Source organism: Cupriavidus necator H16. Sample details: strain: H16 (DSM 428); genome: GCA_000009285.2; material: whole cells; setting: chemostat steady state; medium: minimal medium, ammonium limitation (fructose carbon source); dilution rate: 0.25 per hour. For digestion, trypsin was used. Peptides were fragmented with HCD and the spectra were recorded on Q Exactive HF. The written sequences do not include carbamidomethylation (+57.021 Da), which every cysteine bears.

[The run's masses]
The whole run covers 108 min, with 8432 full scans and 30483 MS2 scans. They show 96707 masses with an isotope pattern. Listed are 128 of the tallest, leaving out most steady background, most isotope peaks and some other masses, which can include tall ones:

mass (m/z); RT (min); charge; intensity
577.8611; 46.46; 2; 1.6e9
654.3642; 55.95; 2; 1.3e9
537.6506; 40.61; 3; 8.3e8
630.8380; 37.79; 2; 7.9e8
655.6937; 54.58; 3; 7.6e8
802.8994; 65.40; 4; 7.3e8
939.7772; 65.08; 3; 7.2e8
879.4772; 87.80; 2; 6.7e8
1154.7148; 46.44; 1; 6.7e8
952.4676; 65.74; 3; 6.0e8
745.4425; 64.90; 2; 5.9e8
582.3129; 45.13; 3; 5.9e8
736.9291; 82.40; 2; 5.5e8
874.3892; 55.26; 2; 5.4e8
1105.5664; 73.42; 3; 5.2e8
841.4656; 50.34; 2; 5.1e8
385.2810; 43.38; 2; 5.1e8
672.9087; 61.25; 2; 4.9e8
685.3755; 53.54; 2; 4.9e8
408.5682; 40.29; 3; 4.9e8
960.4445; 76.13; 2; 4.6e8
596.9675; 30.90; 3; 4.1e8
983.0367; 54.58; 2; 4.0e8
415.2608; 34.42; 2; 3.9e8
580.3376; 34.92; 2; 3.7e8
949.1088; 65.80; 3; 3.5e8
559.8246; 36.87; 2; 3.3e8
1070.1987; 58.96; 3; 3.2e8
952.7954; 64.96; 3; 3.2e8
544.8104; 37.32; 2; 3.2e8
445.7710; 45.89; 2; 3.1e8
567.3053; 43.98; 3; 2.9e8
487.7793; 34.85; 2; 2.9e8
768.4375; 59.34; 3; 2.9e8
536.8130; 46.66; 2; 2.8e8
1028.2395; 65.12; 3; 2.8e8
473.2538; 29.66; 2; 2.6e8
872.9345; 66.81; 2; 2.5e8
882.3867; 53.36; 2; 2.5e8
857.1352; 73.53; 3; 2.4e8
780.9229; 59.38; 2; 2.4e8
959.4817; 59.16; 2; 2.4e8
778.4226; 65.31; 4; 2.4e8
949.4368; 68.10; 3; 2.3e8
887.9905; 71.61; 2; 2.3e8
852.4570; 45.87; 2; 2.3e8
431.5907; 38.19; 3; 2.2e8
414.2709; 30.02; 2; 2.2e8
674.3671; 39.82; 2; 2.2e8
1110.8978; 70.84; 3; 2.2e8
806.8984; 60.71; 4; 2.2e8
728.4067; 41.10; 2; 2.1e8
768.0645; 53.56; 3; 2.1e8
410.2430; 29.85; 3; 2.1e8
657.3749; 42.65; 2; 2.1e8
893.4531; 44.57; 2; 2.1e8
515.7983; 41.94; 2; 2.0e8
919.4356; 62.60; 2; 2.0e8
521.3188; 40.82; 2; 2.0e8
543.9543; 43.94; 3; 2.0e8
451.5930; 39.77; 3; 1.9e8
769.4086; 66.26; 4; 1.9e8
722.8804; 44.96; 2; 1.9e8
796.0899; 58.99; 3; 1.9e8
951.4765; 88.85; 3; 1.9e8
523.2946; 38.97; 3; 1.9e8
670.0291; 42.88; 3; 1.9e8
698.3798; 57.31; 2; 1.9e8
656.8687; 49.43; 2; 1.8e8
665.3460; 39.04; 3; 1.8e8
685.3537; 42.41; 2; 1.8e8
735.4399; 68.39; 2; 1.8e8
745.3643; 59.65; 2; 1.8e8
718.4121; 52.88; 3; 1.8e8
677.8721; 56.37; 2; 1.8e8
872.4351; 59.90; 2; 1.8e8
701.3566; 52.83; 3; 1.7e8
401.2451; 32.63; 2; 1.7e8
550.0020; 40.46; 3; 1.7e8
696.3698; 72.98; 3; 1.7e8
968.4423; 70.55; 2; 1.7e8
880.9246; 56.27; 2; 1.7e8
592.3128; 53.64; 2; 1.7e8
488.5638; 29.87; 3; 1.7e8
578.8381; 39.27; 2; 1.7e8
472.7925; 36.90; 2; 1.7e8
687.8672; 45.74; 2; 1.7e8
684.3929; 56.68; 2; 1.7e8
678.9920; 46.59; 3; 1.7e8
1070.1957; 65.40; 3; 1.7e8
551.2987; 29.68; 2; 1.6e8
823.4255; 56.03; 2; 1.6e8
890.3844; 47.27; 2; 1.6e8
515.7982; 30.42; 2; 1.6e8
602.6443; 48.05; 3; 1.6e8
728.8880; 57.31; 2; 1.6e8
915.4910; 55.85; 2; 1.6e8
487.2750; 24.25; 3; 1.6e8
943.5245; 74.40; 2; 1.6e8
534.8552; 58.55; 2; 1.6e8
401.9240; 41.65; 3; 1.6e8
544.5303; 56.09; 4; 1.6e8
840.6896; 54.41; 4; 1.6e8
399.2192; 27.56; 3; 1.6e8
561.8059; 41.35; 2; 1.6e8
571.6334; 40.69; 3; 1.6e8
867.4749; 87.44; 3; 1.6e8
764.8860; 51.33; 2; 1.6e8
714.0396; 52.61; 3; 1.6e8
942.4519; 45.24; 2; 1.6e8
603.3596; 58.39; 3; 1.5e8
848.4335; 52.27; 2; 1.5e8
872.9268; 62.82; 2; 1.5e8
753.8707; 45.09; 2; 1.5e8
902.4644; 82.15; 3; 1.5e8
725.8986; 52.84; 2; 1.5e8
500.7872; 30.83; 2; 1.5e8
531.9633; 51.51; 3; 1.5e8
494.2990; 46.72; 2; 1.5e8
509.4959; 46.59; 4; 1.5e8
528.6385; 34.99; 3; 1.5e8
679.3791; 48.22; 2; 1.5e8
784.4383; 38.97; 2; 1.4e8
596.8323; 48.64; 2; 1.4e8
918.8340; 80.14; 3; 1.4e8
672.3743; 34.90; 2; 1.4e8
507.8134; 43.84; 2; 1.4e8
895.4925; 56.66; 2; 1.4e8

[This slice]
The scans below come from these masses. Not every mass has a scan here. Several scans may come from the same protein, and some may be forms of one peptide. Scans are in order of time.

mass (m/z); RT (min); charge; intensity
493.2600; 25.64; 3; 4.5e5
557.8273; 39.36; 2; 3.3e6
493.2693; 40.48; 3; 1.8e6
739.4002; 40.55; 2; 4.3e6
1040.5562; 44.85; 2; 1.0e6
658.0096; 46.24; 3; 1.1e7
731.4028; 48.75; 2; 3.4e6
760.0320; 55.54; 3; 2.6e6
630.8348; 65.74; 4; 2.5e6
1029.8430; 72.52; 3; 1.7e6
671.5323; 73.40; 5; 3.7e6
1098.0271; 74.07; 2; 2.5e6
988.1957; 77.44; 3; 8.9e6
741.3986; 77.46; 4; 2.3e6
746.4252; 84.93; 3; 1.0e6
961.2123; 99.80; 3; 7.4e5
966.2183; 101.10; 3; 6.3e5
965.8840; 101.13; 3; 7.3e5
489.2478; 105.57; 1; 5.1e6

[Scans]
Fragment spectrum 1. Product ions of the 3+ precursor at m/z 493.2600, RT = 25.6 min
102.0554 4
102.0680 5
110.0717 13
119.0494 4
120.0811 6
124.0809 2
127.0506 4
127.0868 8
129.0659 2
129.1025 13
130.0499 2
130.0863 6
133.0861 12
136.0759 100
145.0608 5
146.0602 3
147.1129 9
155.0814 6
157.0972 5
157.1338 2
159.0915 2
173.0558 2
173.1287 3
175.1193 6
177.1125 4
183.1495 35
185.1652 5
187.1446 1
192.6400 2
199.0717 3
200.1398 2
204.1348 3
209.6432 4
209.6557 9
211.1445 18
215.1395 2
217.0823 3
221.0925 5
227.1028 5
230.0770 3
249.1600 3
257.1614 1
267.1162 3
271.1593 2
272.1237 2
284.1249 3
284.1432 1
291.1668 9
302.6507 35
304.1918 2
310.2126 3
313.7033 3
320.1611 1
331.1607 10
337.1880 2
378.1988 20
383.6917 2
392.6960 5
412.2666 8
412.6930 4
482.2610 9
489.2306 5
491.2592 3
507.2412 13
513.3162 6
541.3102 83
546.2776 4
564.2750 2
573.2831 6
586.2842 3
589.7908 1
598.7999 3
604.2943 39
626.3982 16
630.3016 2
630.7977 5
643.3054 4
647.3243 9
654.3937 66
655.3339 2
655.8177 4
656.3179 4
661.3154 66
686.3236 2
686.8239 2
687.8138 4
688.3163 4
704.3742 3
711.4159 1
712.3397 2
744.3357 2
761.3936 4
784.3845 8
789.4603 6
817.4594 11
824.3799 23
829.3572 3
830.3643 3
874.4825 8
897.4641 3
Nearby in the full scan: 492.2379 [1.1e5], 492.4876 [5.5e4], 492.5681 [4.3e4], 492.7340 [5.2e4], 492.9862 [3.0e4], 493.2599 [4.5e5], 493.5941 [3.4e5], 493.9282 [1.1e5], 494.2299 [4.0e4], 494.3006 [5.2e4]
Peak annotations:
147.1129	y1 +K
204.1348	y2 +G
291.1668	y3 +S
378.1988	y4 +S
507.2412	y5 +E
604.2943	y6 +P
302.6507	y6++
661.3154	y7 +G
331.1607	y7++
824.3799	y8 +Y
412.6930	y8++
412.2666	b4
541.3102	b5 +E
271.1593	b5++
654.3937	b6 +I
817.4594	b7 +Y
874.4825	b8 +G
129.1025	y1-H2O
130.0863	y1-NH3
489.2306	y5-H2O
586.2842	y6-H2O
643.3054	y7-H2O
513.3162	a5
626.3982	a6
789.4603	a7
127.0506	internal SG-H2O
127.0868	internal GP-CO
145.0608	internal SG
155.0814	internal GP
199.0717	internal ES-H2O
217.0823	internal ES
221.0925	internal YG
227.1028	internal PE
284.1249	internal GPE
102.0554	Imm-E
136.0759	Imm-Y
Hits:
* GRVVEIYGPESSGK (0.99)
Protein: Protein RecA (recA, Q0KE78)

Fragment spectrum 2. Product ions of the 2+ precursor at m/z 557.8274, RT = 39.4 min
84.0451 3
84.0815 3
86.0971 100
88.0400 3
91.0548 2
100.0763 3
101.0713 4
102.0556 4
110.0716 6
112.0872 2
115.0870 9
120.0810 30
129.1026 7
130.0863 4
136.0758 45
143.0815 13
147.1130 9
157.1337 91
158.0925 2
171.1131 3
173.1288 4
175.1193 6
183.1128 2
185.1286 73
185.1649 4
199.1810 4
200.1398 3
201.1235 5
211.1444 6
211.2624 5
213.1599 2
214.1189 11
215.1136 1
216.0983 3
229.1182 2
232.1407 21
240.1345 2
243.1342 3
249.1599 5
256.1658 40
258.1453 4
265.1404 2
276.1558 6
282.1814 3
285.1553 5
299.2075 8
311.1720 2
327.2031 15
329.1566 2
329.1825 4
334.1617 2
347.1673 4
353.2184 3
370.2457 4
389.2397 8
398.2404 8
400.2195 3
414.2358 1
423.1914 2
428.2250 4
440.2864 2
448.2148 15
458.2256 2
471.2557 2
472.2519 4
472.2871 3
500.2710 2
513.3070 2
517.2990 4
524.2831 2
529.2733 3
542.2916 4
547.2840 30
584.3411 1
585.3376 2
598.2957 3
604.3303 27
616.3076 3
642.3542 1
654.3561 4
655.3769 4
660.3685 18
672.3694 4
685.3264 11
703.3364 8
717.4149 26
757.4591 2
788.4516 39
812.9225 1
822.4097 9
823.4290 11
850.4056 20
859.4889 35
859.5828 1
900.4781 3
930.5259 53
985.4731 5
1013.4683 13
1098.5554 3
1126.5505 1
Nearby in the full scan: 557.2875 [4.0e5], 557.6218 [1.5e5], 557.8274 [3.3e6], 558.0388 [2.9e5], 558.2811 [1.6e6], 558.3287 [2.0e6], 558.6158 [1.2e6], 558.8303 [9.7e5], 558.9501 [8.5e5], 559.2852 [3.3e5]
Peak annotations:
147.1130	y1 +K
276.1558	y2 +E
389.2397	y3 +I
517.2990	y4 +Q
604.3303	y5 +S
717.4149	y6 +L
788.4516	y7 +A
859.4889	y8 +A
930.5259	y9 +A
185.1286	b2 +AL
256.1658	b3 +A
327.2031	b4 +A
398.2404	b5 +A
129.1026	y1-H2O
130.0863	y1-NH3
258.1453	y2-H2O
500.2710	y4-NH3
513.3070	y10-H2O++
157.1337	a2
299.2075	a4
370.2457	a5
115.0870	internal AA-CO
143.0815	internal AA
173.1288	internal LS-CO
183.1128	internal LS-H2O
201.1235	internal LS
214.1189	internal AAA
216.0983	internal SQ
243.1342	internal IE
311.1720	internal LSQ-H2O
329.1825	internal LSQ
400.2195	internal ALSQ
458.2256	internal SQIE
84.0451	Imm-E-H2O
84.0815	Imm-K-NH3
86.0971	Imm-L/I
101.0713	Imm-Q
102.0556	Imm-E
Hits:
* ALAAALSQIEK (0.99)
Protein: Protein RecA (recA, Q0KE78)
Likely interfering peptide: RGDVTSSFYIVTDGR, 3+, precursor 558.28. Ions: y1 175.1193, y2 232.1407, b3 329.1566, y3 347.1673, b4 428.2250, y4 448.2148, b5 529.2733, y5 547.2840, b6 616.3076, y6 660.3685, b7 703.3364, y7 823.4290, b8 850.4056, b9 1013.4683, b10 1126.5505

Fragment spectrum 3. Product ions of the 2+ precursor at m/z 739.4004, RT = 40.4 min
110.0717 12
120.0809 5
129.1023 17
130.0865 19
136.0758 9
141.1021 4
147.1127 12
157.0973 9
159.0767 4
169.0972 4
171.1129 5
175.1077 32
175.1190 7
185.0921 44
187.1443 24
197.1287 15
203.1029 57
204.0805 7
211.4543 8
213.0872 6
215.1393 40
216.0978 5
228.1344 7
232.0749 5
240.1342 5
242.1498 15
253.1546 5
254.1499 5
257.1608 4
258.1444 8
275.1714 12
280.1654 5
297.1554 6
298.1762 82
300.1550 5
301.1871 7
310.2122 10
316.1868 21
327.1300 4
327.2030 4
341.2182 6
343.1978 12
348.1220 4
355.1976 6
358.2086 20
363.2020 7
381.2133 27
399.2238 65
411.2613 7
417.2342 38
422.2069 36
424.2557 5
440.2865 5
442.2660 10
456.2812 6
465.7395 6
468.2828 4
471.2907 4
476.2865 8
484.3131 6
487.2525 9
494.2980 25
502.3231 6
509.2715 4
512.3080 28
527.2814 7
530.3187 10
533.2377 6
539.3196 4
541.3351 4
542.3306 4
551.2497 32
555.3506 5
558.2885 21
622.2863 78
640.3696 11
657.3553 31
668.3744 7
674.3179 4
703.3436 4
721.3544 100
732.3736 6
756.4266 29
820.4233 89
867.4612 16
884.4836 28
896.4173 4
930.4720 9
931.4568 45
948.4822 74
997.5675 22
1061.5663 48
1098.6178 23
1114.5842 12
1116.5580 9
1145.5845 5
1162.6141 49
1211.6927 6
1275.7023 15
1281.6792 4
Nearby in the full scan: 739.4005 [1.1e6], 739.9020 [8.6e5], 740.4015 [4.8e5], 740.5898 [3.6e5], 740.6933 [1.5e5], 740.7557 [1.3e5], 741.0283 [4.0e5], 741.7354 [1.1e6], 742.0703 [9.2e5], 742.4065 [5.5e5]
Peak annotations:
147.1127	y1 +K
275.1714	y2 +Q
422.2069	y3 +M(+15.99)
551.2497	y4 +E
622.2863	y5 +A
721.3544	y6 +V
820.4233	y7 +V
948.4822	y8 +Q
1061.5663	y9 +L
1162.6141	y10 +T
1275.7023	y11 +L
203.1029	b2 +TT
316.1868	b3 +L
417.2342	b4 +T
530.3187	b5 +L
129.1023	y1-H2O
130.0865	y1-NH3
257.1608	y2-H2O
258.1444	y2-NH3
358.2086	y3-CH4SO
487.2525	y4-CH4SO
533.2377	y4-H2O
558.2885	y5-CH4SO
657.3553	y6-CH4SO
703.3436	y6-H2O
756.4266	y7-CH4SO
884.4836	y8-CH4SO
930.4720	y8-H2O
931.4568	y8-NH3
465.7395	y8-H2O++
997.5675	y9-CH4SO
1098.6178	y10-CH4SO
1145.5845	y10-NH3
1211.6927	y11-CH4SO
185.0921	b2-H2O
298.1762	b3-H2O
399.2238	b4-H2O
512.3080	b5-H2O
640.3696	b6-H2O
175.1077	a2
502.3231	a5
171.1129	internal VA
187.1443	internal TL-CO
197.1287	internal TL-H2O
215.1393	internal TL
228.1344	internal QV
242.1498	internal LQ
300.1550	internal VAE
327.2030	internal QVV
341.2182	internal LQV
343.1978	internal TLQ
348.1220	internal AEM(+15.99)
440.2865	internal LQVV
442.2660	internal TLQV
456.2812	internal LTLQ
Hits:
* TTLTLQVVAEM(+15.99)QK (0.99)
Protein: Protein RecA (recA, Q0KE78)

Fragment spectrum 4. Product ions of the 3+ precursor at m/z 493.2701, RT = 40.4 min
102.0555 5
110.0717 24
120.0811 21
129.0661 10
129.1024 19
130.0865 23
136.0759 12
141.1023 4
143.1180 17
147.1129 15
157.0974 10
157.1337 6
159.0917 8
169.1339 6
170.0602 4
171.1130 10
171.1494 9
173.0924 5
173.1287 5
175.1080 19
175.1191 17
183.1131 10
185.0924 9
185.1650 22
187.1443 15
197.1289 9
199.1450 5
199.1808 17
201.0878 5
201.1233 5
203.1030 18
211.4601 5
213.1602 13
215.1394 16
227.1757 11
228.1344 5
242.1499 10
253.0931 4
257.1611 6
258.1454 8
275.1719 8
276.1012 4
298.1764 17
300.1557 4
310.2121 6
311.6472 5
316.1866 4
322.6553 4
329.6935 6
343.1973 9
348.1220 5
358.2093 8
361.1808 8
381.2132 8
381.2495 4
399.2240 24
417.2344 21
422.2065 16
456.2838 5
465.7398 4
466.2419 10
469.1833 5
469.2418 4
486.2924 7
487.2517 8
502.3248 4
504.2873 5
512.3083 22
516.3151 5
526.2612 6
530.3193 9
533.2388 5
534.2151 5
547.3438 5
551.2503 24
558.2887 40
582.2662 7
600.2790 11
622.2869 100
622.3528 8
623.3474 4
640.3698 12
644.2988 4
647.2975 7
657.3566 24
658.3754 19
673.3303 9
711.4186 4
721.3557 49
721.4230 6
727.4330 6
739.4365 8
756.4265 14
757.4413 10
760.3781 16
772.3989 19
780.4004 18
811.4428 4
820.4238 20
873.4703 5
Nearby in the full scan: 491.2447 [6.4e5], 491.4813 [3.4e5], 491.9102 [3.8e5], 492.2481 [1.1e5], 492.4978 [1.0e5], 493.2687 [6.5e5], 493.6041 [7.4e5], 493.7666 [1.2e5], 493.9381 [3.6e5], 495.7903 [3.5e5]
The same neutral mass as scan 3, at another charge and at about the same time. The peaks in common include that scan's b5, y1, y2, y3, y4, y5, y6 and y7.
Peak annotations:
147.1129	y1 +K
275.1719	y2 +Q
422.2065	y3 +M(+15.99)
551.2503	y4 +E
622.2869	y5 +A
311.6472	y5++
721.3557	y6 +V
361.1808	y6++
820.4238	y7 +V
203.1030	b2 +TT
316.1866	b3 +L
417.2344	b4 +T
530.3193	b5 +L
658.3754	b6 +Q
757.4413	b7 +V
129.1024	y1-H2O
130.0865	y1-NH3
257.1611	y2-H2O
258.1454	y2-NH3
358.2093	y3-CH4SO
487.2517	y4-CH4SO
533.2388	y4-H2O
558.2887	y5-CH4SO
657.3566	y6-CH4SO
756.4265	y7-CH4SO
465.7398	y8-H2O++
185.0924	b2-H2O
298.1764	b3-H2O
399.2240	b4-H2O
512.3083	b5-H2O
640.3698	b6-H2O
739.4365	b7-H2O
175.1080	a2
502.3248	a5
143.1180	internal VA-CO
171.1130	internal VA
171.1494	internal VV-CO
173.0924	internal AE-CO
187.1443	internal TL-CO
197.1289	internal TL-H2O
199.1450	internal VV
201.0878	internal AE
215.1394	internal TL
228.1344	internal QV
242.1499	internal LQ
276.1012	internal M(+15.99)Q
300.1557	internal VAE
343.1973	internal TLQ
348.1220	internal AEM(+15.99)
456.2838	internal LTLQ
102.0555	Imm-E
Hits:
* TTLTLQVVAEM(+15.99)QK (0.99)
Protein: Protein RecA (recA, Q0KE78)

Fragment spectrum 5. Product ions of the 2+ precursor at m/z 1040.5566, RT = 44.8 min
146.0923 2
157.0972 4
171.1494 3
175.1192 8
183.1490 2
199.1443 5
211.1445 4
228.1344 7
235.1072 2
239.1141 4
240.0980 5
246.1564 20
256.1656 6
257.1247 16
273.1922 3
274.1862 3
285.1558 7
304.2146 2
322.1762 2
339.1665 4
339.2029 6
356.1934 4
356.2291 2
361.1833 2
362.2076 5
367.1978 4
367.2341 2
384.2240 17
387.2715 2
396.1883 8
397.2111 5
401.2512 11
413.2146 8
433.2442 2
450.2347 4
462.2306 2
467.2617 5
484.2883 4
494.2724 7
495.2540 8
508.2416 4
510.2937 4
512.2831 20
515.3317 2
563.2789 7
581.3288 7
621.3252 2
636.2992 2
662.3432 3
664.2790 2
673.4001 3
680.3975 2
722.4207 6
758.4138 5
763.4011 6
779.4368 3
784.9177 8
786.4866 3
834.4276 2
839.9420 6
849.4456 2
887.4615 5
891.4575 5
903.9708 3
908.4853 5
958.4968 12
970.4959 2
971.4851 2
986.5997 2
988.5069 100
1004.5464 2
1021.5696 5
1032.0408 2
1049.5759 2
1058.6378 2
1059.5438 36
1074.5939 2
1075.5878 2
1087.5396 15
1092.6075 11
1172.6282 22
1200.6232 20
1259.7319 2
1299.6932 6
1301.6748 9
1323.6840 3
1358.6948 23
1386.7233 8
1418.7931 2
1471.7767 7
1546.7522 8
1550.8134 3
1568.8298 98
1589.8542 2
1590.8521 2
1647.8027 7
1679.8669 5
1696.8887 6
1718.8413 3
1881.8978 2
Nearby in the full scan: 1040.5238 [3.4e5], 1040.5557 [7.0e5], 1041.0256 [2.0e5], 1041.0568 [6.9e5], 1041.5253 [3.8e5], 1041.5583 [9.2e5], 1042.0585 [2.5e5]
Peak annotations:
175.1192	y1 +R
246.1564	y2 +A
361.1833	y3 +D
462.2306	y4 +T
563.2789	y5 +T
662.3432	y6 +V
763.4011	y7 +T
834.4276	y8 +A
891.4575	y9 +G
988.5069	y10 +P
1059.5438	y11 +A
1172.6282	y12 +L
1301.6748	y13 +E
1358.6948	y14 +G
1471.7767	y15 +L
1568.8298	y16 +P
784.9177	y16++
1696.8887	y17 +Q
157.0972	b2 +VG
256.1656	b3 +V
384.2240	b4 +Q
512.2831	b5 +Q
722.4207	b7 +PL
779.4368	b8 +G
908.4853	b9 +E
1021.5696	b10 +L
1092.6075	b11 +A
970.4959	y10-H2O
971.4851	y10-NH3
1550.8134	y16-H2O
1679.8669	y17-NH3
839.9420	y17-H2O++
903.9708	y18-H2O++
367.1978	b4-NH3
494.2724	b5-H2O
495.2540	b5-NH3
1004.5464	b10-NH3
1074.5939	b11-H2O
1075.5878	b11-NH3
356.2291	a4
484.2883	a5
1032.0408	parent-NH3++
183.1490	internal PL-CO
211.1445	internal PL
228.1344	internal VQ
257.1247	internal QQ
285.1558	internal GVQ
339.2029	internal QPL
356.1934	internal VQQ
397.2111	internal PLGE
413.2146	internal GVQQ
467.2617	internal QQPL
510.2937	internal PLGEL
581.3288	internal PLGELA
Hits:
* VGVQQPLGELAPGATVTTDAR (0.99)
Protein: Membrane protein insertase YidC (yidC, Q0K5C1)

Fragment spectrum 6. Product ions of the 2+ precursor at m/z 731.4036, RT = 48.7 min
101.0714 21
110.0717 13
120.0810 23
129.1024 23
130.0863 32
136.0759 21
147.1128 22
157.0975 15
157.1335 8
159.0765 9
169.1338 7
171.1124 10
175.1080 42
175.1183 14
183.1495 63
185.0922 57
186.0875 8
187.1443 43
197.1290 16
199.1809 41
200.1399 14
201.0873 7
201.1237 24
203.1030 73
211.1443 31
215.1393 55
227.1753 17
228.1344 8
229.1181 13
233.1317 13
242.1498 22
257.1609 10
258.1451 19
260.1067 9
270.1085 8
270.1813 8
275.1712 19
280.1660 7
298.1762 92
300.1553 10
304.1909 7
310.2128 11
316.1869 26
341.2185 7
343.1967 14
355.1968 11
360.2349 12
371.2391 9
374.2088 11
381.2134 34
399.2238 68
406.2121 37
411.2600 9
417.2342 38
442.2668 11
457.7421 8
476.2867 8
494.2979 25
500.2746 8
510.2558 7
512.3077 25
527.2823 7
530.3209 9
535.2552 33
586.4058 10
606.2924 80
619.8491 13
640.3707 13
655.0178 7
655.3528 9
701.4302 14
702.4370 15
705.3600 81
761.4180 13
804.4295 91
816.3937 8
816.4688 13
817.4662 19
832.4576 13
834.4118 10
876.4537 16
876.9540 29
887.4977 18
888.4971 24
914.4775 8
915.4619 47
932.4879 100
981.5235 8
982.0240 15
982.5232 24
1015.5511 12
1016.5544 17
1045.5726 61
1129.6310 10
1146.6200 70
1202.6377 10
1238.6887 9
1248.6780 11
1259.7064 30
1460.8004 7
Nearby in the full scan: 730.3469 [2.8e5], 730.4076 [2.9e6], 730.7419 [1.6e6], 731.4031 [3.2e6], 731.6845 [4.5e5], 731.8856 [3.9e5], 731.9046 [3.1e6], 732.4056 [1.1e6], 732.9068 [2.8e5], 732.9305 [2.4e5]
Relative to scan 3, this peptide measures about 15.99 Da lighter. Recurring here: that scan's b2, b3, b4, b5, y1 and y2. Shifted by that mass: scan 3's y3 to 406.2121, y4 to 535.2552, y5 to 606.2924, y6 to 705.3600, y7 to 804.4295.
Peak annotations:
147.1128	y1 +K
275.1712	y2 +Q
406.2121	y3 +M
535.2552	y4 +E
606.2924	y5 +A
705.3600	y6 +V
804.4295	y7 +V
932.4879	y8 +Q
1045.5726	y9 +L
1146.6200	y10 +T
1259.7064	y11 +L
203.1030	b2 +TT
316.1869	b3 +L
417.2342	b4 +T
530.3209	b5 +L
129.1024	y1-H2O
130.0863	y1-NH3
257.1609	y2-H2O
258.1451	y2-NH3
914.4775	y8-H2O
915.4619	y8-NH3
457.7421	y8-H2O++
185.0922	b2-H2O
298.1762	b3-H2O
399.2238	b4-H2O
512.3077	b5-H2O
640.3707	b6-H2O
175.1080	a2
171.1124	internal VA
187.1443	internal TL-CO
197.1290	internal TL-H2O
200.1399	internal QV-CO
201.0873	internal AE
215.1393	internal TL
228.1344	internal QV
242.1498	internal LQ
260.1067	internal MQ
270.1813	internal VVA
300.1553	internal VAE
341.2185	internal LQV
343.1967	internal TLQ
442.2668	internal TLQV
101.0714	Imm-Q
Hits:
* TTLTLQVVAEMQK (0.99)
Protein: Protein RecA (recA, Q0KE78)

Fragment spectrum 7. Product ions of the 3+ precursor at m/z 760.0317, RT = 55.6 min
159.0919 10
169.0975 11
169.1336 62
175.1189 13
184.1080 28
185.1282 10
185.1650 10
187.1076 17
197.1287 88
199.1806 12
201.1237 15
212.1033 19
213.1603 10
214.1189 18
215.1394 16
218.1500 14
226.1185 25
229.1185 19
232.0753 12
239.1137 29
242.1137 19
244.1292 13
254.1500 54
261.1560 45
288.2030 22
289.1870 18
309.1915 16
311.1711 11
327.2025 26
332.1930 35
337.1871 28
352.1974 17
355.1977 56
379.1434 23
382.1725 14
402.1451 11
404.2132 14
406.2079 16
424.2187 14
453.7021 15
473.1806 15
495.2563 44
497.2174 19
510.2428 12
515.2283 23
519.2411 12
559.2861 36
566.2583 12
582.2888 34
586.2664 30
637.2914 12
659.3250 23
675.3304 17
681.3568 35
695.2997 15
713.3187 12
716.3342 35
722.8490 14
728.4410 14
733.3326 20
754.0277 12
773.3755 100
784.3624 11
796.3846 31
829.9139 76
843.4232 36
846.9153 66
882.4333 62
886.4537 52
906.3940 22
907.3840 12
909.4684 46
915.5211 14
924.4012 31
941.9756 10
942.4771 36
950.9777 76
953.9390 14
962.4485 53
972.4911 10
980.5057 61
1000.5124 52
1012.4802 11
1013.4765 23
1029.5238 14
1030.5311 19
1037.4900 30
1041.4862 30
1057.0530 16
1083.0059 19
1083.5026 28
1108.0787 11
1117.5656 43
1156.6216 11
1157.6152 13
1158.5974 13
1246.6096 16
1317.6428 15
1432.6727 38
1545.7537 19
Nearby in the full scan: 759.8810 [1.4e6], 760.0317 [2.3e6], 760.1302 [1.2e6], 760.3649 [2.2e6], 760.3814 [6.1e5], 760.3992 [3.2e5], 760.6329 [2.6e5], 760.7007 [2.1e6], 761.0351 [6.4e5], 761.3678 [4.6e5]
Peak annotations:
261.1560	y2 +NK
332.1930	y3 +A
495.2563	y4 +Y
582.2888	y5 +S
681.3568	y6 +V
796.3846	y7 +D
909.4684	y8 +L
980.5057	y9 +A
1117.5656	y10 +H
559.2861	y10++
1246.6096	y11 +E
1317.6428	y12 +A
659.3250	y12++
1432.6727	y13 +D
1545.7537	y14 +I
773.3755	y14++
846.9153	y15++ +F
882.4333	y16++ +A
962.4485	y17++ +C
1041.4862	y19++ +GT
197.1287	b2 +(+26.02)-LG
254.1500	b3 +G
355.1977	b4 +T
515.2283	b5 +C
586.2664	b6 +A
733.3326	b7 +F
244.1292	y2-NH3
953.9390	y17-NH3++
337.1871	b4-H2O
497.2174	b5-H2O
169.1336	a2
327.2025	a4
754.0277	parent-H2O+++
169.0975	internal VS-H2O
185.1282	internal AL
187.1076	internal VS
201.1237	internal ID-CO
229.1185	internal ID
232.0753	internal CA
379.1434	internal CAF
Hits:
* (+26.02)-LGGTCAFIDAEHALDVSYANK (0.75)
Protein: Protein RecA (recA, Q0KE78), if the peptide is right

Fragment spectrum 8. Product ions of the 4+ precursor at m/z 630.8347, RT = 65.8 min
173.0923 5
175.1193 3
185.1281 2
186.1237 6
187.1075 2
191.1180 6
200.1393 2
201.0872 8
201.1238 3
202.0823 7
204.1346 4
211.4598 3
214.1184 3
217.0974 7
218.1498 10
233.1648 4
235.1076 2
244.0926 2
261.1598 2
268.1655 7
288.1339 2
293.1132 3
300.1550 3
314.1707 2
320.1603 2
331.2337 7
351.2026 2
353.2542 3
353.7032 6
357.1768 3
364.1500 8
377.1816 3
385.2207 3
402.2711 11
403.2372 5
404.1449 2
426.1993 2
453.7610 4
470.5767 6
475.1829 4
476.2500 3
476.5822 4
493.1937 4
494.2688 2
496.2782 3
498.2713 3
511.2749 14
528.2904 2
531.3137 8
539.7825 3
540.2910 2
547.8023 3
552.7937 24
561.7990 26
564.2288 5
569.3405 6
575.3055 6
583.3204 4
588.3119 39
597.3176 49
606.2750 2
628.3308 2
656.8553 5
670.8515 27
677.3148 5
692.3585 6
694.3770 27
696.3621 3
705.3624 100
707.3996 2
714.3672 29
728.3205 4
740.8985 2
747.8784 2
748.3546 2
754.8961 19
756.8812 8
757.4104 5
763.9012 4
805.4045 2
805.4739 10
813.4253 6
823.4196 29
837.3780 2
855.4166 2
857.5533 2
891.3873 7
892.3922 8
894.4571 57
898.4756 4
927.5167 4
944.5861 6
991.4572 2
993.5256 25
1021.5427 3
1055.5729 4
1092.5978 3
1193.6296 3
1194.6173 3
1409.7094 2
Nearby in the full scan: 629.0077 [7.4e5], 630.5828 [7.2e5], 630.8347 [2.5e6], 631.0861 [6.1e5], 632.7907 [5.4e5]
Peak annotations:
218.1498	y2 +AK
331.2337	y3 +L
402.2711	y4 +A
531.3137	y5 +E
694.3770	y6 +Y
823.4196	y7 +E
894.4571	y8 +A
993.5256	y9 +V
1092.5978	y10 +V
385.2207	b3 +RLD
569.3405	b5 +LA
353.7032	b6++ +H
805.4739	b7 +V
403.2372	b7++
453.7610	b8++ +T
1021.5427	b9 +D
511.2749	b9++
561.7990	b10++ +T
1193.6296	b11 +A
597.3176	b11++
670.8515	b12++ +F
714.3672	b13++ +S
476.5822	b13+++
763.9012	b14++ +V
200.1393	y2-H2O
201.1238	y2-NH3
805.4045	y7-H2O
552.7937	b10-H2O++
588.3119	b11-H2O++
1409.7094	b13-H2O
705.3624	b13-H2O++
754.8961	b14-H2O++
173.0923	internal TA
185.1281	internal LA
187.1075	internal SV
201.0872	internal AE
217.0974	internal FS-H2O
235.1076	internal FS
293.1132	internal EY
300.1550	internal DLA
314.1707	internal EAL
320.1603	internal TAF
364.1500	internal AEY
493.1937	internal AEYE
Hits:
* RLDLAHVTDTAFSVVAEYEALAK selected as M+1 (0.99)
Protein: Methyl-accepting chemotaxis protein (H16_B2505, Q0JY87)

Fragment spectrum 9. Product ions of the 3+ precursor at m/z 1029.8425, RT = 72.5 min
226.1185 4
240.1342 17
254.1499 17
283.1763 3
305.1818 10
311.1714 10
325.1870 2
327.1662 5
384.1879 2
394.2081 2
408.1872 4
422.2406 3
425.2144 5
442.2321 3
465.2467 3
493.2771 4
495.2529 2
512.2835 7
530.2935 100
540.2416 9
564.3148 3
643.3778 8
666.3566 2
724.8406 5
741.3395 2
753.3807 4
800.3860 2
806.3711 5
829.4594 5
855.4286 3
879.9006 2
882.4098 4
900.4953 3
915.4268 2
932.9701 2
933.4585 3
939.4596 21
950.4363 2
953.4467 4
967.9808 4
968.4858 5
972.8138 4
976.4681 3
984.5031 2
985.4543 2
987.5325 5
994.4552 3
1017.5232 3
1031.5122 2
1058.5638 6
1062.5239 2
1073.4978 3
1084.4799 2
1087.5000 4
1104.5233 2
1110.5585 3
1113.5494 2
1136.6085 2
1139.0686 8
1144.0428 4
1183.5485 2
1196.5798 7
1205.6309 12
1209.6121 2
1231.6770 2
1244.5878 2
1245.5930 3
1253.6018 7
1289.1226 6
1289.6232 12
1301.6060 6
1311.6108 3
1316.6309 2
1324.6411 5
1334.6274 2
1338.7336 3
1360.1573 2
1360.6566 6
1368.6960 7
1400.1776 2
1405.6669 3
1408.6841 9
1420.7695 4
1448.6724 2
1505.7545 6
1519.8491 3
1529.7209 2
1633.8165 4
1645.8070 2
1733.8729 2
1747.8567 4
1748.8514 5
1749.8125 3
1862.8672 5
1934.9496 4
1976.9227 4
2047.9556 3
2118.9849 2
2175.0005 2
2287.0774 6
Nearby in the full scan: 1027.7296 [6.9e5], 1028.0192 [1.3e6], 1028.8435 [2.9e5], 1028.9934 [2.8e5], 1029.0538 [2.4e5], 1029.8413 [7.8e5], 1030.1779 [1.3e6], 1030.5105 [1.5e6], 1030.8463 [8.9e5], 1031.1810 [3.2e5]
Peak annotations:
305.1818	y3 +TGK
530.2935	y5 +PQ
643.3778	y6 +I
829.4594	y7 +W
900.4953	y8 +A
987.5325	y9 +S
1058.5638	y10 +A
1205.6309	y11 +F
1368.6960	y12 +Y
1505.7545	y13 +H
753.3807	y13++
1633.8165	y14 +Q
1934.9496	y17 +AMV
967.9808	y17++
1017.5232	y18++ +V
1110.5585	y19++ +W
1139.0686	y20++ +G
1196.5798	y21++ +N(+0.98)
1253.6018	y22++ +N
1289.1226	y23++ +A
1324.6411	y24++ +A
1360.1573	y25++ +A
1408.6841	y26++ +P
939.4596	y26+++
512.2835	y5-H2O
1244.5878	y22-H2O++
1400.1776	y26-NH3++
254.1499	b3-H2O
422.2406	b5-H2O
493.2771	b6-H2O
564.3148	b7-H2O
226.1185	internal PQ
240.1342	internal PAA
311.1714	internal PAAA
327.1662	internal PQT
384.1879	internal PQTG
425.2144	internal PAAAN
540.2416	internal PAAANN(+0.98)
968.4858	y17++ 13C
1289.6232	y23++ 13C
1360.6566	y25++ 13C
Hits:
* ATVPAAANN(+0.98)GWVAMVQHYFASAWIPQTGK (0.98)
Protein: Membrane protein insertase YidC (yidC, Q0K5C1)

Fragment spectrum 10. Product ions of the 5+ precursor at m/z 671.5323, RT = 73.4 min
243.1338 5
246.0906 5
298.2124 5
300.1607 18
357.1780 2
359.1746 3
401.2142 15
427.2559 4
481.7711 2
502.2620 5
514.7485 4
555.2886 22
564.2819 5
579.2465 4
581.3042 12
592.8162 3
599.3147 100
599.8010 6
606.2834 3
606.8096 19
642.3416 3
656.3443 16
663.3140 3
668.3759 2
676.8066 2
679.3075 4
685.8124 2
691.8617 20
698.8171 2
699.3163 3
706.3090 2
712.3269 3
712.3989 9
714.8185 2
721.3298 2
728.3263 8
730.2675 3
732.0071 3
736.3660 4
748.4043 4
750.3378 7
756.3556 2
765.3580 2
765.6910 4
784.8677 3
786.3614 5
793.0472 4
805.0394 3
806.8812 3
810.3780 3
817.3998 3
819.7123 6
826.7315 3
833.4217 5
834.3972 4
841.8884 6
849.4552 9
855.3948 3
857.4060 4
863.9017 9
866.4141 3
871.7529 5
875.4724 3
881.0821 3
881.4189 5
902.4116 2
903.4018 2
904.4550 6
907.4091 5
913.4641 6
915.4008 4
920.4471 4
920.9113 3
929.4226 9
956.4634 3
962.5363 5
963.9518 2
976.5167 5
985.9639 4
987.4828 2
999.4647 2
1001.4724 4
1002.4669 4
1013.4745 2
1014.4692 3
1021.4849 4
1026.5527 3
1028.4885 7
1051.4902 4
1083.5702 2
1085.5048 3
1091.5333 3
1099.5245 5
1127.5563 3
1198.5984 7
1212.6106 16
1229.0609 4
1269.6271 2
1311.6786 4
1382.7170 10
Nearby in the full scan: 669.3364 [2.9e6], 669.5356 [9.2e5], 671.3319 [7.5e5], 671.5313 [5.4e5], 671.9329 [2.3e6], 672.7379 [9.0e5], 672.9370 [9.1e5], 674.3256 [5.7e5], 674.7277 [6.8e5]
Peak annotations: nothing assigned
Hits: unknown

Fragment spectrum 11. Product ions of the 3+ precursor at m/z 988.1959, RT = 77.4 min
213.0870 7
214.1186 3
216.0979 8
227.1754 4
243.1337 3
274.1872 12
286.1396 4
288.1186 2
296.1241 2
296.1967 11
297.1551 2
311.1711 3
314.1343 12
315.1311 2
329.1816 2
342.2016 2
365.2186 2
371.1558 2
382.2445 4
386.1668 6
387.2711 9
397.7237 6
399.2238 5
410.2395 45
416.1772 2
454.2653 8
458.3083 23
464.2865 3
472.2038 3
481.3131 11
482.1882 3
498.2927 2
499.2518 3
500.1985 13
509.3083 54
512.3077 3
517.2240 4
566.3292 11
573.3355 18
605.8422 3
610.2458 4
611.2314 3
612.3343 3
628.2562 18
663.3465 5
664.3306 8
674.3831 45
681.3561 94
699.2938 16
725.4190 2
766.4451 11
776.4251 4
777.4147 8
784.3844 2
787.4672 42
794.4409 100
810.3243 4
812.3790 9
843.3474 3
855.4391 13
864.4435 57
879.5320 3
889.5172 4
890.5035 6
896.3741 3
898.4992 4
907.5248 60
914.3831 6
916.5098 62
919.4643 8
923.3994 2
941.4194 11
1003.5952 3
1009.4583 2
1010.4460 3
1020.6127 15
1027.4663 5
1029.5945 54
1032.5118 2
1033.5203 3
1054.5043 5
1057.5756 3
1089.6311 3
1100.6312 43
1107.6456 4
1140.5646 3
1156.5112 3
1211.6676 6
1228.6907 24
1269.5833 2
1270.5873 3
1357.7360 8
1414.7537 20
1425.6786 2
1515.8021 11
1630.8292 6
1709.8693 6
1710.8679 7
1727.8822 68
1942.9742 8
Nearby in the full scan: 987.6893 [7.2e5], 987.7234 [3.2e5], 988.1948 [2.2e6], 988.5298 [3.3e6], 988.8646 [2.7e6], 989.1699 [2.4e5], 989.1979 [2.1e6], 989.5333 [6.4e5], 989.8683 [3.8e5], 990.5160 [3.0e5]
Peak annotations:
274.1872	y2 +VR
387.2711	y3 +L
458.3083	y4 +A
573.3355	y5 +D
674.3831	y6 +T
787.4672	y7 +I
916.5098	y8 +E
1029.5945	y9 +L
1100.6312	y10 +A
1228.6907	y11 +Q
1357.7360	y12 +E
1414.7537	y13 +G
1515.8021	y14 +T
1630.8292	y15 +D
1727.8822	y16 +P
864.4435	y16++
1942.9742	y18 +SQ
296.1967	b3 +(+26.02)-LGV
410.2395	b4 +N
509.3083	b5 +V
566.3292	b6 +G
681.3561	b7 +D
794.4409	b8 +L
907.5248	b9 +L
1020.6127	b10 +I
1107.6456	b11 +S
329.1816	y6-NH3++
898.4992	y8-H2O
1211.6676	y11-NH3
605.8422	y11-H2O++
1709.8693	y16-H2O
1710.8679	y16-NH3
855.4391	y16-H2O++
919.4643	y17-H2O++
663.3465	b7-H2O
664.3306	b7-NH3
776.4251	b8-H2O
777.4147	b8-NH3
889.5172	b9-H2O
890.5035	b9-NH3
1089.6311	b11-H2O
382.2445	a4
481.3131	a5
766.4451	a8
879.5320	a9
213.0870	internal PD
214.1186	internal VN
216.0979	internal SQ
227.1754	internal LL
243.1337	internal LE
286.1396	internal GDL
288.1186	internal TGE
296.1241	internal PDT-H2O
314.1343	internal PDT
315.1311	internal GEQ
342.2016	internal DLL
371.1558	internal PDTG
386.1668	internal NVGD
399.2238	internal GDLL
416.1772	internal TGEQ
500.1985	internal PDTGE
628.2562	internal PDTGEQ
Hits:
* (+26.02)-LGVNVGDLLISQPDTGEQALEITDALVR (0.85)
Protein: Protein RecA (recA, Q0KE78)

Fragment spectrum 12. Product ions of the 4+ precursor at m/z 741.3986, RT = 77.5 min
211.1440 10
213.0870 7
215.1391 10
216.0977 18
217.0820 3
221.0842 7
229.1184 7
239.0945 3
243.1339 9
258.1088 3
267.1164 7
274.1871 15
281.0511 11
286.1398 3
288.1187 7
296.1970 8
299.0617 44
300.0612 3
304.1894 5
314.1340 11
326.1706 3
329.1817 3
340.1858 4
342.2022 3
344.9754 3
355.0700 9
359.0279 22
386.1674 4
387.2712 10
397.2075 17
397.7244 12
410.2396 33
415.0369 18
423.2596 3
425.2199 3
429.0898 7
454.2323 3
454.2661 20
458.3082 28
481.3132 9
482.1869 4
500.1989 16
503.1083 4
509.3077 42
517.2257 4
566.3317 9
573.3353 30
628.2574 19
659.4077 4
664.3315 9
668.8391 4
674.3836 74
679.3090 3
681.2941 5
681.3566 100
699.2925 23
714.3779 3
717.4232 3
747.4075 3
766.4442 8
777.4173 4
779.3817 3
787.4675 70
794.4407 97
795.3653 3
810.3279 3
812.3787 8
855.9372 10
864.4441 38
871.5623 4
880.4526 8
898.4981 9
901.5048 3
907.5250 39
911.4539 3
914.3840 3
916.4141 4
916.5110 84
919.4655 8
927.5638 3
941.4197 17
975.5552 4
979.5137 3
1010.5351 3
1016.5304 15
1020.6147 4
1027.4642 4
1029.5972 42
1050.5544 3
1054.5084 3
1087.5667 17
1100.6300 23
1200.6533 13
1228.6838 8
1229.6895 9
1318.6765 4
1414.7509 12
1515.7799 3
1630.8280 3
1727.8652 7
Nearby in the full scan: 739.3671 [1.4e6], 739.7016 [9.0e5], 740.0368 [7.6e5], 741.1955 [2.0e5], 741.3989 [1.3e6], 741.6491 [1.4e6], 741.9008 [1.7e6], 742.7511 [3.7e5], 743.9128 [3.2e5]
The same neutral mass as scan 11, in a different charge state and at about the same time. Recurring here: scan 11's y7, y8, y9, y10, y11, y13, y15 and y16++.
Peak annotations:
274.1871	y2 +VR
387.2712	y3 +L
458.3082	y4 +A
573.3353	y5 +D
674.3836	y6 +T
787.4675	y7 +I
916.5110	y8 +E
1029.5972	y9 +L
1100.6300	y10 +A
1228.6838	y11 +Q
1414.7509	y13 +GE
1630.8280	y15 +DT
864.4441	y16++ +P
296.1970	b3 +(+26.02)-LGV
410.2396	b4 +N
509.3077	b5 +V
566.3317	b6 +G
681.3566	b7 +D
794.4407	b8 +L
907.5250	b9 +L
1020.6147	b10 +I
329.1817	y6-NH3++
898.4981	y8-H2O
855.9372	y16-NH3++
919.4655	y17-H2O++
664.3315	b7-NH3
777.4173	b8-NH3
481.3132	a5
766.4442	a8
213.0870	internal PD
215.1391	internal IT
216.0977	internal SQ
217.0820	internal DT
229.1184	internal DL
243.1339	internal LE
258.1088	internal EQ
286.1398	internal GDL
288.1187	internal TGE
314.1340	internal PDT
342.2022	internal DLL
386.1674	internal NVGD
500.1989	internal PDTGE
628.2574	internal PDTGEQ
1229.6895	y11 13C
Hits:
* (+26.02)-LGVNVGDLLISQPDTGEQALEITDALVR (0.85)
Protein: Protein RecA (recA, Q0KE78)

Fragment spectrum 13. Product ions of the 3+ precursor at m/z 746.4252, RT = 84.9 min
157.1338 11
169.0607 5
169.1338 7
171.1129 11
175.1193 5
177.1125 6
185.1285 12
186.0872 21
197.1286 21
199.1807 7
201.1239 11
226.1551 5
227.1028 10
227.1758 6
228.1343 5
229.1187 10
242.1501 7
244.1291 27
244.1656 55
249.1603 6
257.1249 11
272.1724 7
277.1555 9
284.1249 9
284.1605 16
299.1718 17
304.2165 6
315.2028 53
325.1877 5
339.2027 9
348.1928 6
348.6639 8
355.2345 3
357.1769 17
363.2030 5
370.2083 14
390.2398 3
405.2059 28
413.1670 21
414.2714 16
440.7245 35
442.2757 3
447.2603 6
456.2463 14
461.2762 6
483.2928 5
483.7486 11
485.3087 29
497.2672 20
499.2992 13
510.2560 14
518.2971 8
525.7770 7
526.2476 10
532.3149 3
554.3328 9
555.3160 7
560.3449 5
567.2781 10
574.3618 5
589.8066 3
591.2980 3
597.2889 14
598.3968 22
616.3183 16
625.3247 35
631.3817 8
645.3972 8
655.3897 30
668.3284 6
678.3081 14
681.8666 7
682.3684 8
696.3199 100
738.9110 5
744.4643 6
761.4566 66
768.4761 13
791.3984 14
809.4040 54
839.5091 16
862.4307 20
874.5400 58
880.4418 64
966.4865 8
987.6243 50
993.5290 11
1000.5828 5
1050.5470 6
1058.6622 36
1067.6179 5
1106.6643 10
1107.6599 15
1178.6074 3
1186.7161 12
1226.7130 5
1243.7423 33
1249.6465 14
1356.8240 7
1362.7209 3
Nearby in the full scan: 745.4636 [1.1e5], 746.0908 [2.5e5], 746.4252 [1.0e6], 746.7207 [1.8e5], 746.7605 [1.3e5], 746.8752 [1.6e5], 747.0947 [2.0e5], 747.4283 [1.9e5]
Peak annotations:
175.1193	y1 +R
272.1724	y2 +P
442.2757	y4 +GL
499.2992	y5 +G
655.3897	y7 +GV
768.4761	y8 +L
839.5091	y9 +A
1067.6179	y11 +DI
229.1187	b2 +DI
357.1769	b3 +Q
456.2463	b4 +V
555.3160	b5 +V
625.3247	b6-NH3
201.1239	a2
Hits:
* DIQVVSTGSLGLDIALGVGGLPR (0.90)
Protein: Protein RecA (recA, Q0KE78)

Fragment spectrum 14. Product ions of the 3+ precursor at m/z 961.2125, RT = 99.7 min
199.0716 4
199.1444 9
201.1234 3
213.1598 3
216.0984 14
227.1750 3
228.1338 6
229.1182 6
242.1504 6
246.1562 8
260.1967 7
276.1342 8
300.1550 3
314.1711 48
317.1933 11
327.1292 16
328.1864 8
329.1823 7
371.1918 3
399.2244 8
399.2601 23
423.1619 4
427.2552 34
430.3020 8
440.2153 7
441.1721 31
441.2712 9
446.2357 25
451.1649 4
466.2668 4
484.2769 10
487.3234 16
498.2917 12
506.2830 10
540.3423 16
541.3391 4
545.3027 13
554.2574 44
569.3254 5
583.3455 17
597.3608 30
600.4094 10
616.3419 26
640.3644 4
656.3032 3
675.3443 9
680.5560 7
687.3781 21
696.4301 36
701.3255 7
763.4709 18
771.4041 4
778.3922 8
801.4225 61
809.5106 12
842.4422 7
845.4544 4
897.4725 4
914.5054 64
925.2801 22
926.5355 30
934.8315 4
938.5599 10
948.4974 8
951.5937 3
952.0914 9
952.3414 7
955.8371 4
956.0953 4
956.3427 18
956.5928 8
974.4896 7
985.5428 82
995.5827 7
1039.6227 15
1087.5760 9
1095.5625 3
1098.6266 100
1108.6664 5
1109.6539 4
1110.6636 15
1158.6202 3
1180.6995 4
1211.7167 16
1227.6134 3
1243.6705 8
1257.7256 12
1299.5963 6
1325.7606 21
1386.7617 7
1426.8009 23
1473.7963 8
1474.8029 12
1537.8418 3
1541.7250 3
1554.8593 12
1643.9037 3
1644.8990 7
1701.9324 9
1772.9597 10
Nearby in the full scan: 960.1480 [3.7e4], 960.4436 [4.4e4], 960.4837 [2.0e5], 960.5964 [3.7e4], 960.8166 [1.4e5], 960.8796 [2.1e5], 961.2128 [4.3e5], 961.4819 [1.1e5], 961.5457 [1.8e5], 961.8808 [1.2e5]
Peak annotations:
246.1562	y2 +AR
317.1933	y3 +A
446.2357	y4 +E
545.3027	y5 +V
616.3419	y6 +A
687.3781	y7 +A
801.4225	y8 +N
914.5054	y9 +L
985.5428	y10 +A
1098.6266	y11 +L
1211.7167	y12 +I
1325.7606	y13 +N
1426.8009	y14 +T
1554.8593	y15 +Q
1701.9324	y16 +F
1772.9597	y17 +A
199.1444	b2 +VV
314.1711	b3 +D
427.2552	b4 +I
540.3423	b5 +I
597.3608	b6 +G
696.4301	b7 +V
809.5106	b8 +I
938.5599	b9 +E
995.5827	b10 +G
1108.6664	b11 +I
897.4725	y9-NH3
399.2601	a4
201.1234	internal DI-CO
213.1598	internal VI
216.0984	internal TN
227.1750	internal II
228.1338	internal NI
229.1182	internal DI
242.1504	internal GIA
276.1342	internal FQ
300.1550	internal IEG
328.1864	internal VDI
329.1823	internal TNI
371.1918	internal EGIA
399.2244	internal DIIG
441.2712	internal VDII
Hits:
* VVDIIGVIEGIAFQTNILALNAAVEAAR selected as M+1 (0.99)
Protein: Methyl-accepting chemotaxis protein (H16_B2505, Q0JY87)

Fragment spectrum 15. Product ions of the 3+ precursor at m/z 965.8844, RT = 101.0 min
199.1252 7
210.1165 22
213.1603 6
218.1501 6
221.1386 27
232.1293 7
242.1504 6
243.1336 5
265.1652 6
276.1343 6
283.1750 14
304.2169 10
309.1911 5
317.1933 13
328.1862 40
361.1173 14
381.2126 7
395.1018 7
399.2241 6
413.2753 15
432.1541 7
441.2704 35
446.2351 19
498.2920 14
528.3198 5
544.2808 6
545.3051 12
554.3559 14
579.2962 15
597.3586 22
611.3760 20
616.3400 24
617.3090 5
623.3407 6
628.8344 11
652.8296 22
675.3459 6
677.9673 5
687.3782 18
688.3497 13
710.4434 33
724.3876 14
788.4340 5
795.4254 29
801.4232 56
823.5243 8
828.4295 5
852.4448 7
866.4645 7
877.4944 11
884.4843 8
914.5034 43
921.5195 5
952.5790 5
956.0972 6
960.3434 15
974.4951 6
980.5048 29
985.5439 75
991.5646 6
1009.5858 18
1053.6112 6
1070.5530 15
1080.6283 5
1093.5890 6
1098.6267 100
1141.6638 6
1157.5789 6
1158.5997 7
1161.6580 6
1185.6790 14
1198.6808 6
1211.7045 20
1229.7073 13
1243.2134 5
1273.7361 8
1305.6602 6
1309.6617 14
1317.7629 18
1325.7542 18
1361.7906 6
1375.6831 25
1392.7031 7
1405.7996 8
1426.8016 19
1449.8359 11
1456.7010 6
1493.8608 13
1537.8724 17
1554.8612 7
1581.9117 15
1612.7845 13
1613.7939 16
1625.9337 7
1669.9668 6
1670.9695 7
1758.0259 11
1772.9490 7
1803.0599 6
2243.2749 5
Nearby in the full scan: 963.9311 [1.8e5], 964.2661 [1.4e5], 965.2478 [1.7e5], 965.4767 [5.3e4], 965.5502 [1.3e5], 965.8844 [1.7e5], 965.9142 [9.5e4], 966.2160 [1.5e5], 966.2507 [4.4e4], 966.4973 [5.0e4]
Peak annotations:
317.1933	y3 +AAR
446.2351	y4 +E
545.3051	y5 +V
616.3400	y6 +A
687.3782	y7 +A
801.4232	y8 +N
914.5034	y9 +L
985.5439	y10 +A
1098.6267	y11 +L
1211.7045	y12 +I
1325.7542	y13 +N
1426.8016	y14 +T
1554.8612	y15 +Q
1772.9490	y17 +AF
213.1603	b2 +IV
328.1862	b3 +D
441.2704	b4 +I
554.3559	b5 +I
611.3760	b6 +G
710.4434	b7 +V
823.5243	b8 +I
952.5790	b9 +E
1009.5858	b10 +G
1080.6283	y11-H2O
597.3586	y12-H2O++
413.2753	a4
242.1504	internal GIA
243.1336	internal IE
276.1343	internal FQ
399.2241	internal DIIG
Hits:
* IVDIIGVIEGIAFQTNILALNAAVEAAR selected as M+1 (0.99)
Protein: a variant or close relative of Methyl-accepting chemotaxis protein (H16_B2505, Q0JY87)

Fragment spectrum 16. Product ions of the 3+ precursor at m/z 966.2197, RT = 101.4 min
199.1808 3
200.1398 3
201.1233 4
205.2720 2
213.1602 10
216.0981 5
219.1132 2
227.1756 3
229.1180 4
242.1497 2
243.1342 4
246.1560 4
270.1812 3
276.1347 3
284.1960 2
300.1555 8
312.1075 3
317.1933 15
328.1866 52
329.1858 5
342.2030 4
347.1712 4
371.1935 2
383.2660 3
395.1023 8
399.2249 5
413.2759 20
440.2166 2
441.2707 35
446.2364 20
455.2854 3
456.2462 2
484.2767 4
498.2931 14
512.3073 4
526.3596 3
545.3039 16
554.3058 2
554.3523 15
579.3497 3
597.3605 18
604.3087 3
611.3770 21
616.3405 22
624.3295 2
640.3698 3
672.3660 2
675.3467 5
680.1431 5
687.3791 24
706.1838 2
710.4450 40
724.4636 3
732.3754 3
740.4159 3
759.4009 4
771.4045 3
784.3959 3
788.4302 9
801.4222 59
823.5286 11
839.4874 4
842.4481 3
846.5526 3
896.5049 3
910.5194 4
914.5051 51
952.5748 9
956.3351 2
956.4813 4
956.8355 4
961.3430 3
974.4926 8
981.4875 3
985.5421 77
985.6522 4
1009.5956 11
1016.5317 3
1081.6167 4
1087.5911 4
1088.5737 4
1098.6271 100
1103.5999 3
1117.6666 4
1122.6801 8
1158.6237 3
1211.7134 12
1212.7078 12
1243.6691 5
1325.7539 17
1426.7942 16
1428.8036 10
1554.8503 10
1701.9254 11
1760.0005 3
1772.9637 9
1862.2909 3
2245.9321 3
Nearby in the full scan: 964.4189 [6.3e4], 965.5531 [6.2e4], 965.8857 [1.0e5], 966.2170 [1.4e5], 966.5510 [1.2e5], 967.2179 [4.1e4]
Peak annotations:
246.1560	y2 +AR
317.1933	y3 +A
446.2364	y4 +E
545.3039	y5 +V
616.3405	y6 +A
687.3791	y7 +A
801.4222	y8 +N
914.5051	y9 +L
985.5421	y10 +A
1098.6271	y11 +L
1211.7134	y12 +I
1325.7539	y13 +N
1426.7942	y14 +T
1554.8503	y15 +Q
1701.9254	y16 +F
1772.9637	y17 +A
213.1602	b2 +IV
328.1866	b3 +D
441.2707	b4 +I
554.3523	b5 +I
611.3770	b6 +G
710.4450	b7 +V
823.5286	b8 +I
952.5748	b9 +E
1009.5956	b10 +G
1122.6801	b11 +I
784.3959	y8-NH3
413.2759	a4
526.3596	a5
199.1808	internal II-CO
201.1233	internal DI-CO
216.0981	internal TN
219.1132	internal AF
227.1756	internal II
229.1180	internal DI
242.1497	internal GIA
243.1342	internal IE
270.1812	internal IGV
276.1347	internal FQ
284.1960	internal IIG
300.1555	internal IEG
342.2030	internal DII
347.1712	internal AFQ
371.1935	internal EGIA
383.2660	internal IIGV
399.2249	internal DIIG
1212.7078	y12 13C
Hits:
* IVDIIGVIEGIAFQTNILALNAAVEAAR selected as M+2 (0.99)
Protein: a variant or close relative of Methyl-accepting chemotaxis protein (H16_B2505, Q0JY87)

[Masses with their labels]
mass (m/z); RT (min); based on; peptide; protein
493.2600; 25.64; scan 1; GRVVEIYGPESSGK; recA
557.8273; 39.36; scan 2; ALAAALSQIEK; recA
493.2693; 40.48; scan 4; TTLTLQVVAEM(+15.99)QK; recA
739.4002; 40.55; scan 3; TTLTLQVVAEM(+15.99)QK; recA
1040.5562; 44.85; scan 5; VGVQQPLGELAPGATVTTDAR; yidC
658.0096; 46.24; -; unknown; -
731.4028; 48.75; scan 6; TTLTLQVVAEMQK; recA
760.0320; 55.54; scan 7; (+26.02)-LGGTCAFIDAEHALDVSYANK (uncertain); recA, if the peptide is right
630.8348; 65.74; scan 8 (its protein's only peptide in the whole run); RLDLAHVTDTAFSVVAEYEALAK selected as M+1; Methyl-accepting chemotaxis protein (Q0JY87) (rests on one peptide)
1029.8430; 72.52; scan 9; ATVPAAANN(+0.98)GWVAMVQHYFASAWIPQTGK; yidC
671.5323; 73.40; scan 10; unknown; -
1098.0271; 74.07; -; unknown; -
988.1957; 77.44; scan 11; (+26.02)-LGVNVGDLLISQPDTGEQALEITDALVR; recA
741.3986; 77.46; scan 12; (+26.02)-LGVNVGDLLISQPDTGEQALEITDALVR; recA
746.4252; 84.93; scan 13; DIQVVSTGSLGLDIALGVGGLPR; recA
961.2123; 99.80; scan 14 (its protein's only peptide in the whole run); VVDIIGVIEGIAFQTNILALNAAVEAAR selected as M+1; Methyl-accepting chemotaxis protein (Q0JY87) (rests on one peptide)
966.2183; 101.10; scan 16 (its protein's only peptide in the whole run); IVDIIGVIEGIAFQTNILALNAAVEAAR selected as M+2; a variant or close relative of Methyl-accepting chemotaxis protein (Q0JY87) (rests on one peptide)
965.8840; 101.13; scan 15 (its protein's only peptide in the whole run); IVDIIGVIEGIAFQTNILALNAAVEAAR selected as M+1; a variant or close relative of Methyl-accepting chemotaxis protein (Q0JY87) (rests on one peptide)
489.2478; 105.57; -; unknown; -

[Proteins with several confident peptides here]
- Scans 1, 2, 3, 4, 6, 11, 12 and 13: 5 peptides of Protein RecA (recA, Q0KE78). These scans cover residues 17-27, 45-94 and 116-143 of its 354 residues. Scan 7 may belong here too.
- Scans 5 and 9: 2 peptides of Membrane protein insertase YidC (yidC, Q0K5C1). These scans cover residues 252-280 and 296-316 of its 555 residues.
- Scans 8, 14, 15 and 16: 3 peptides of Methyl-accepting chemotaxis protein (H16_B2505, Q0JY87) or of its close relatives.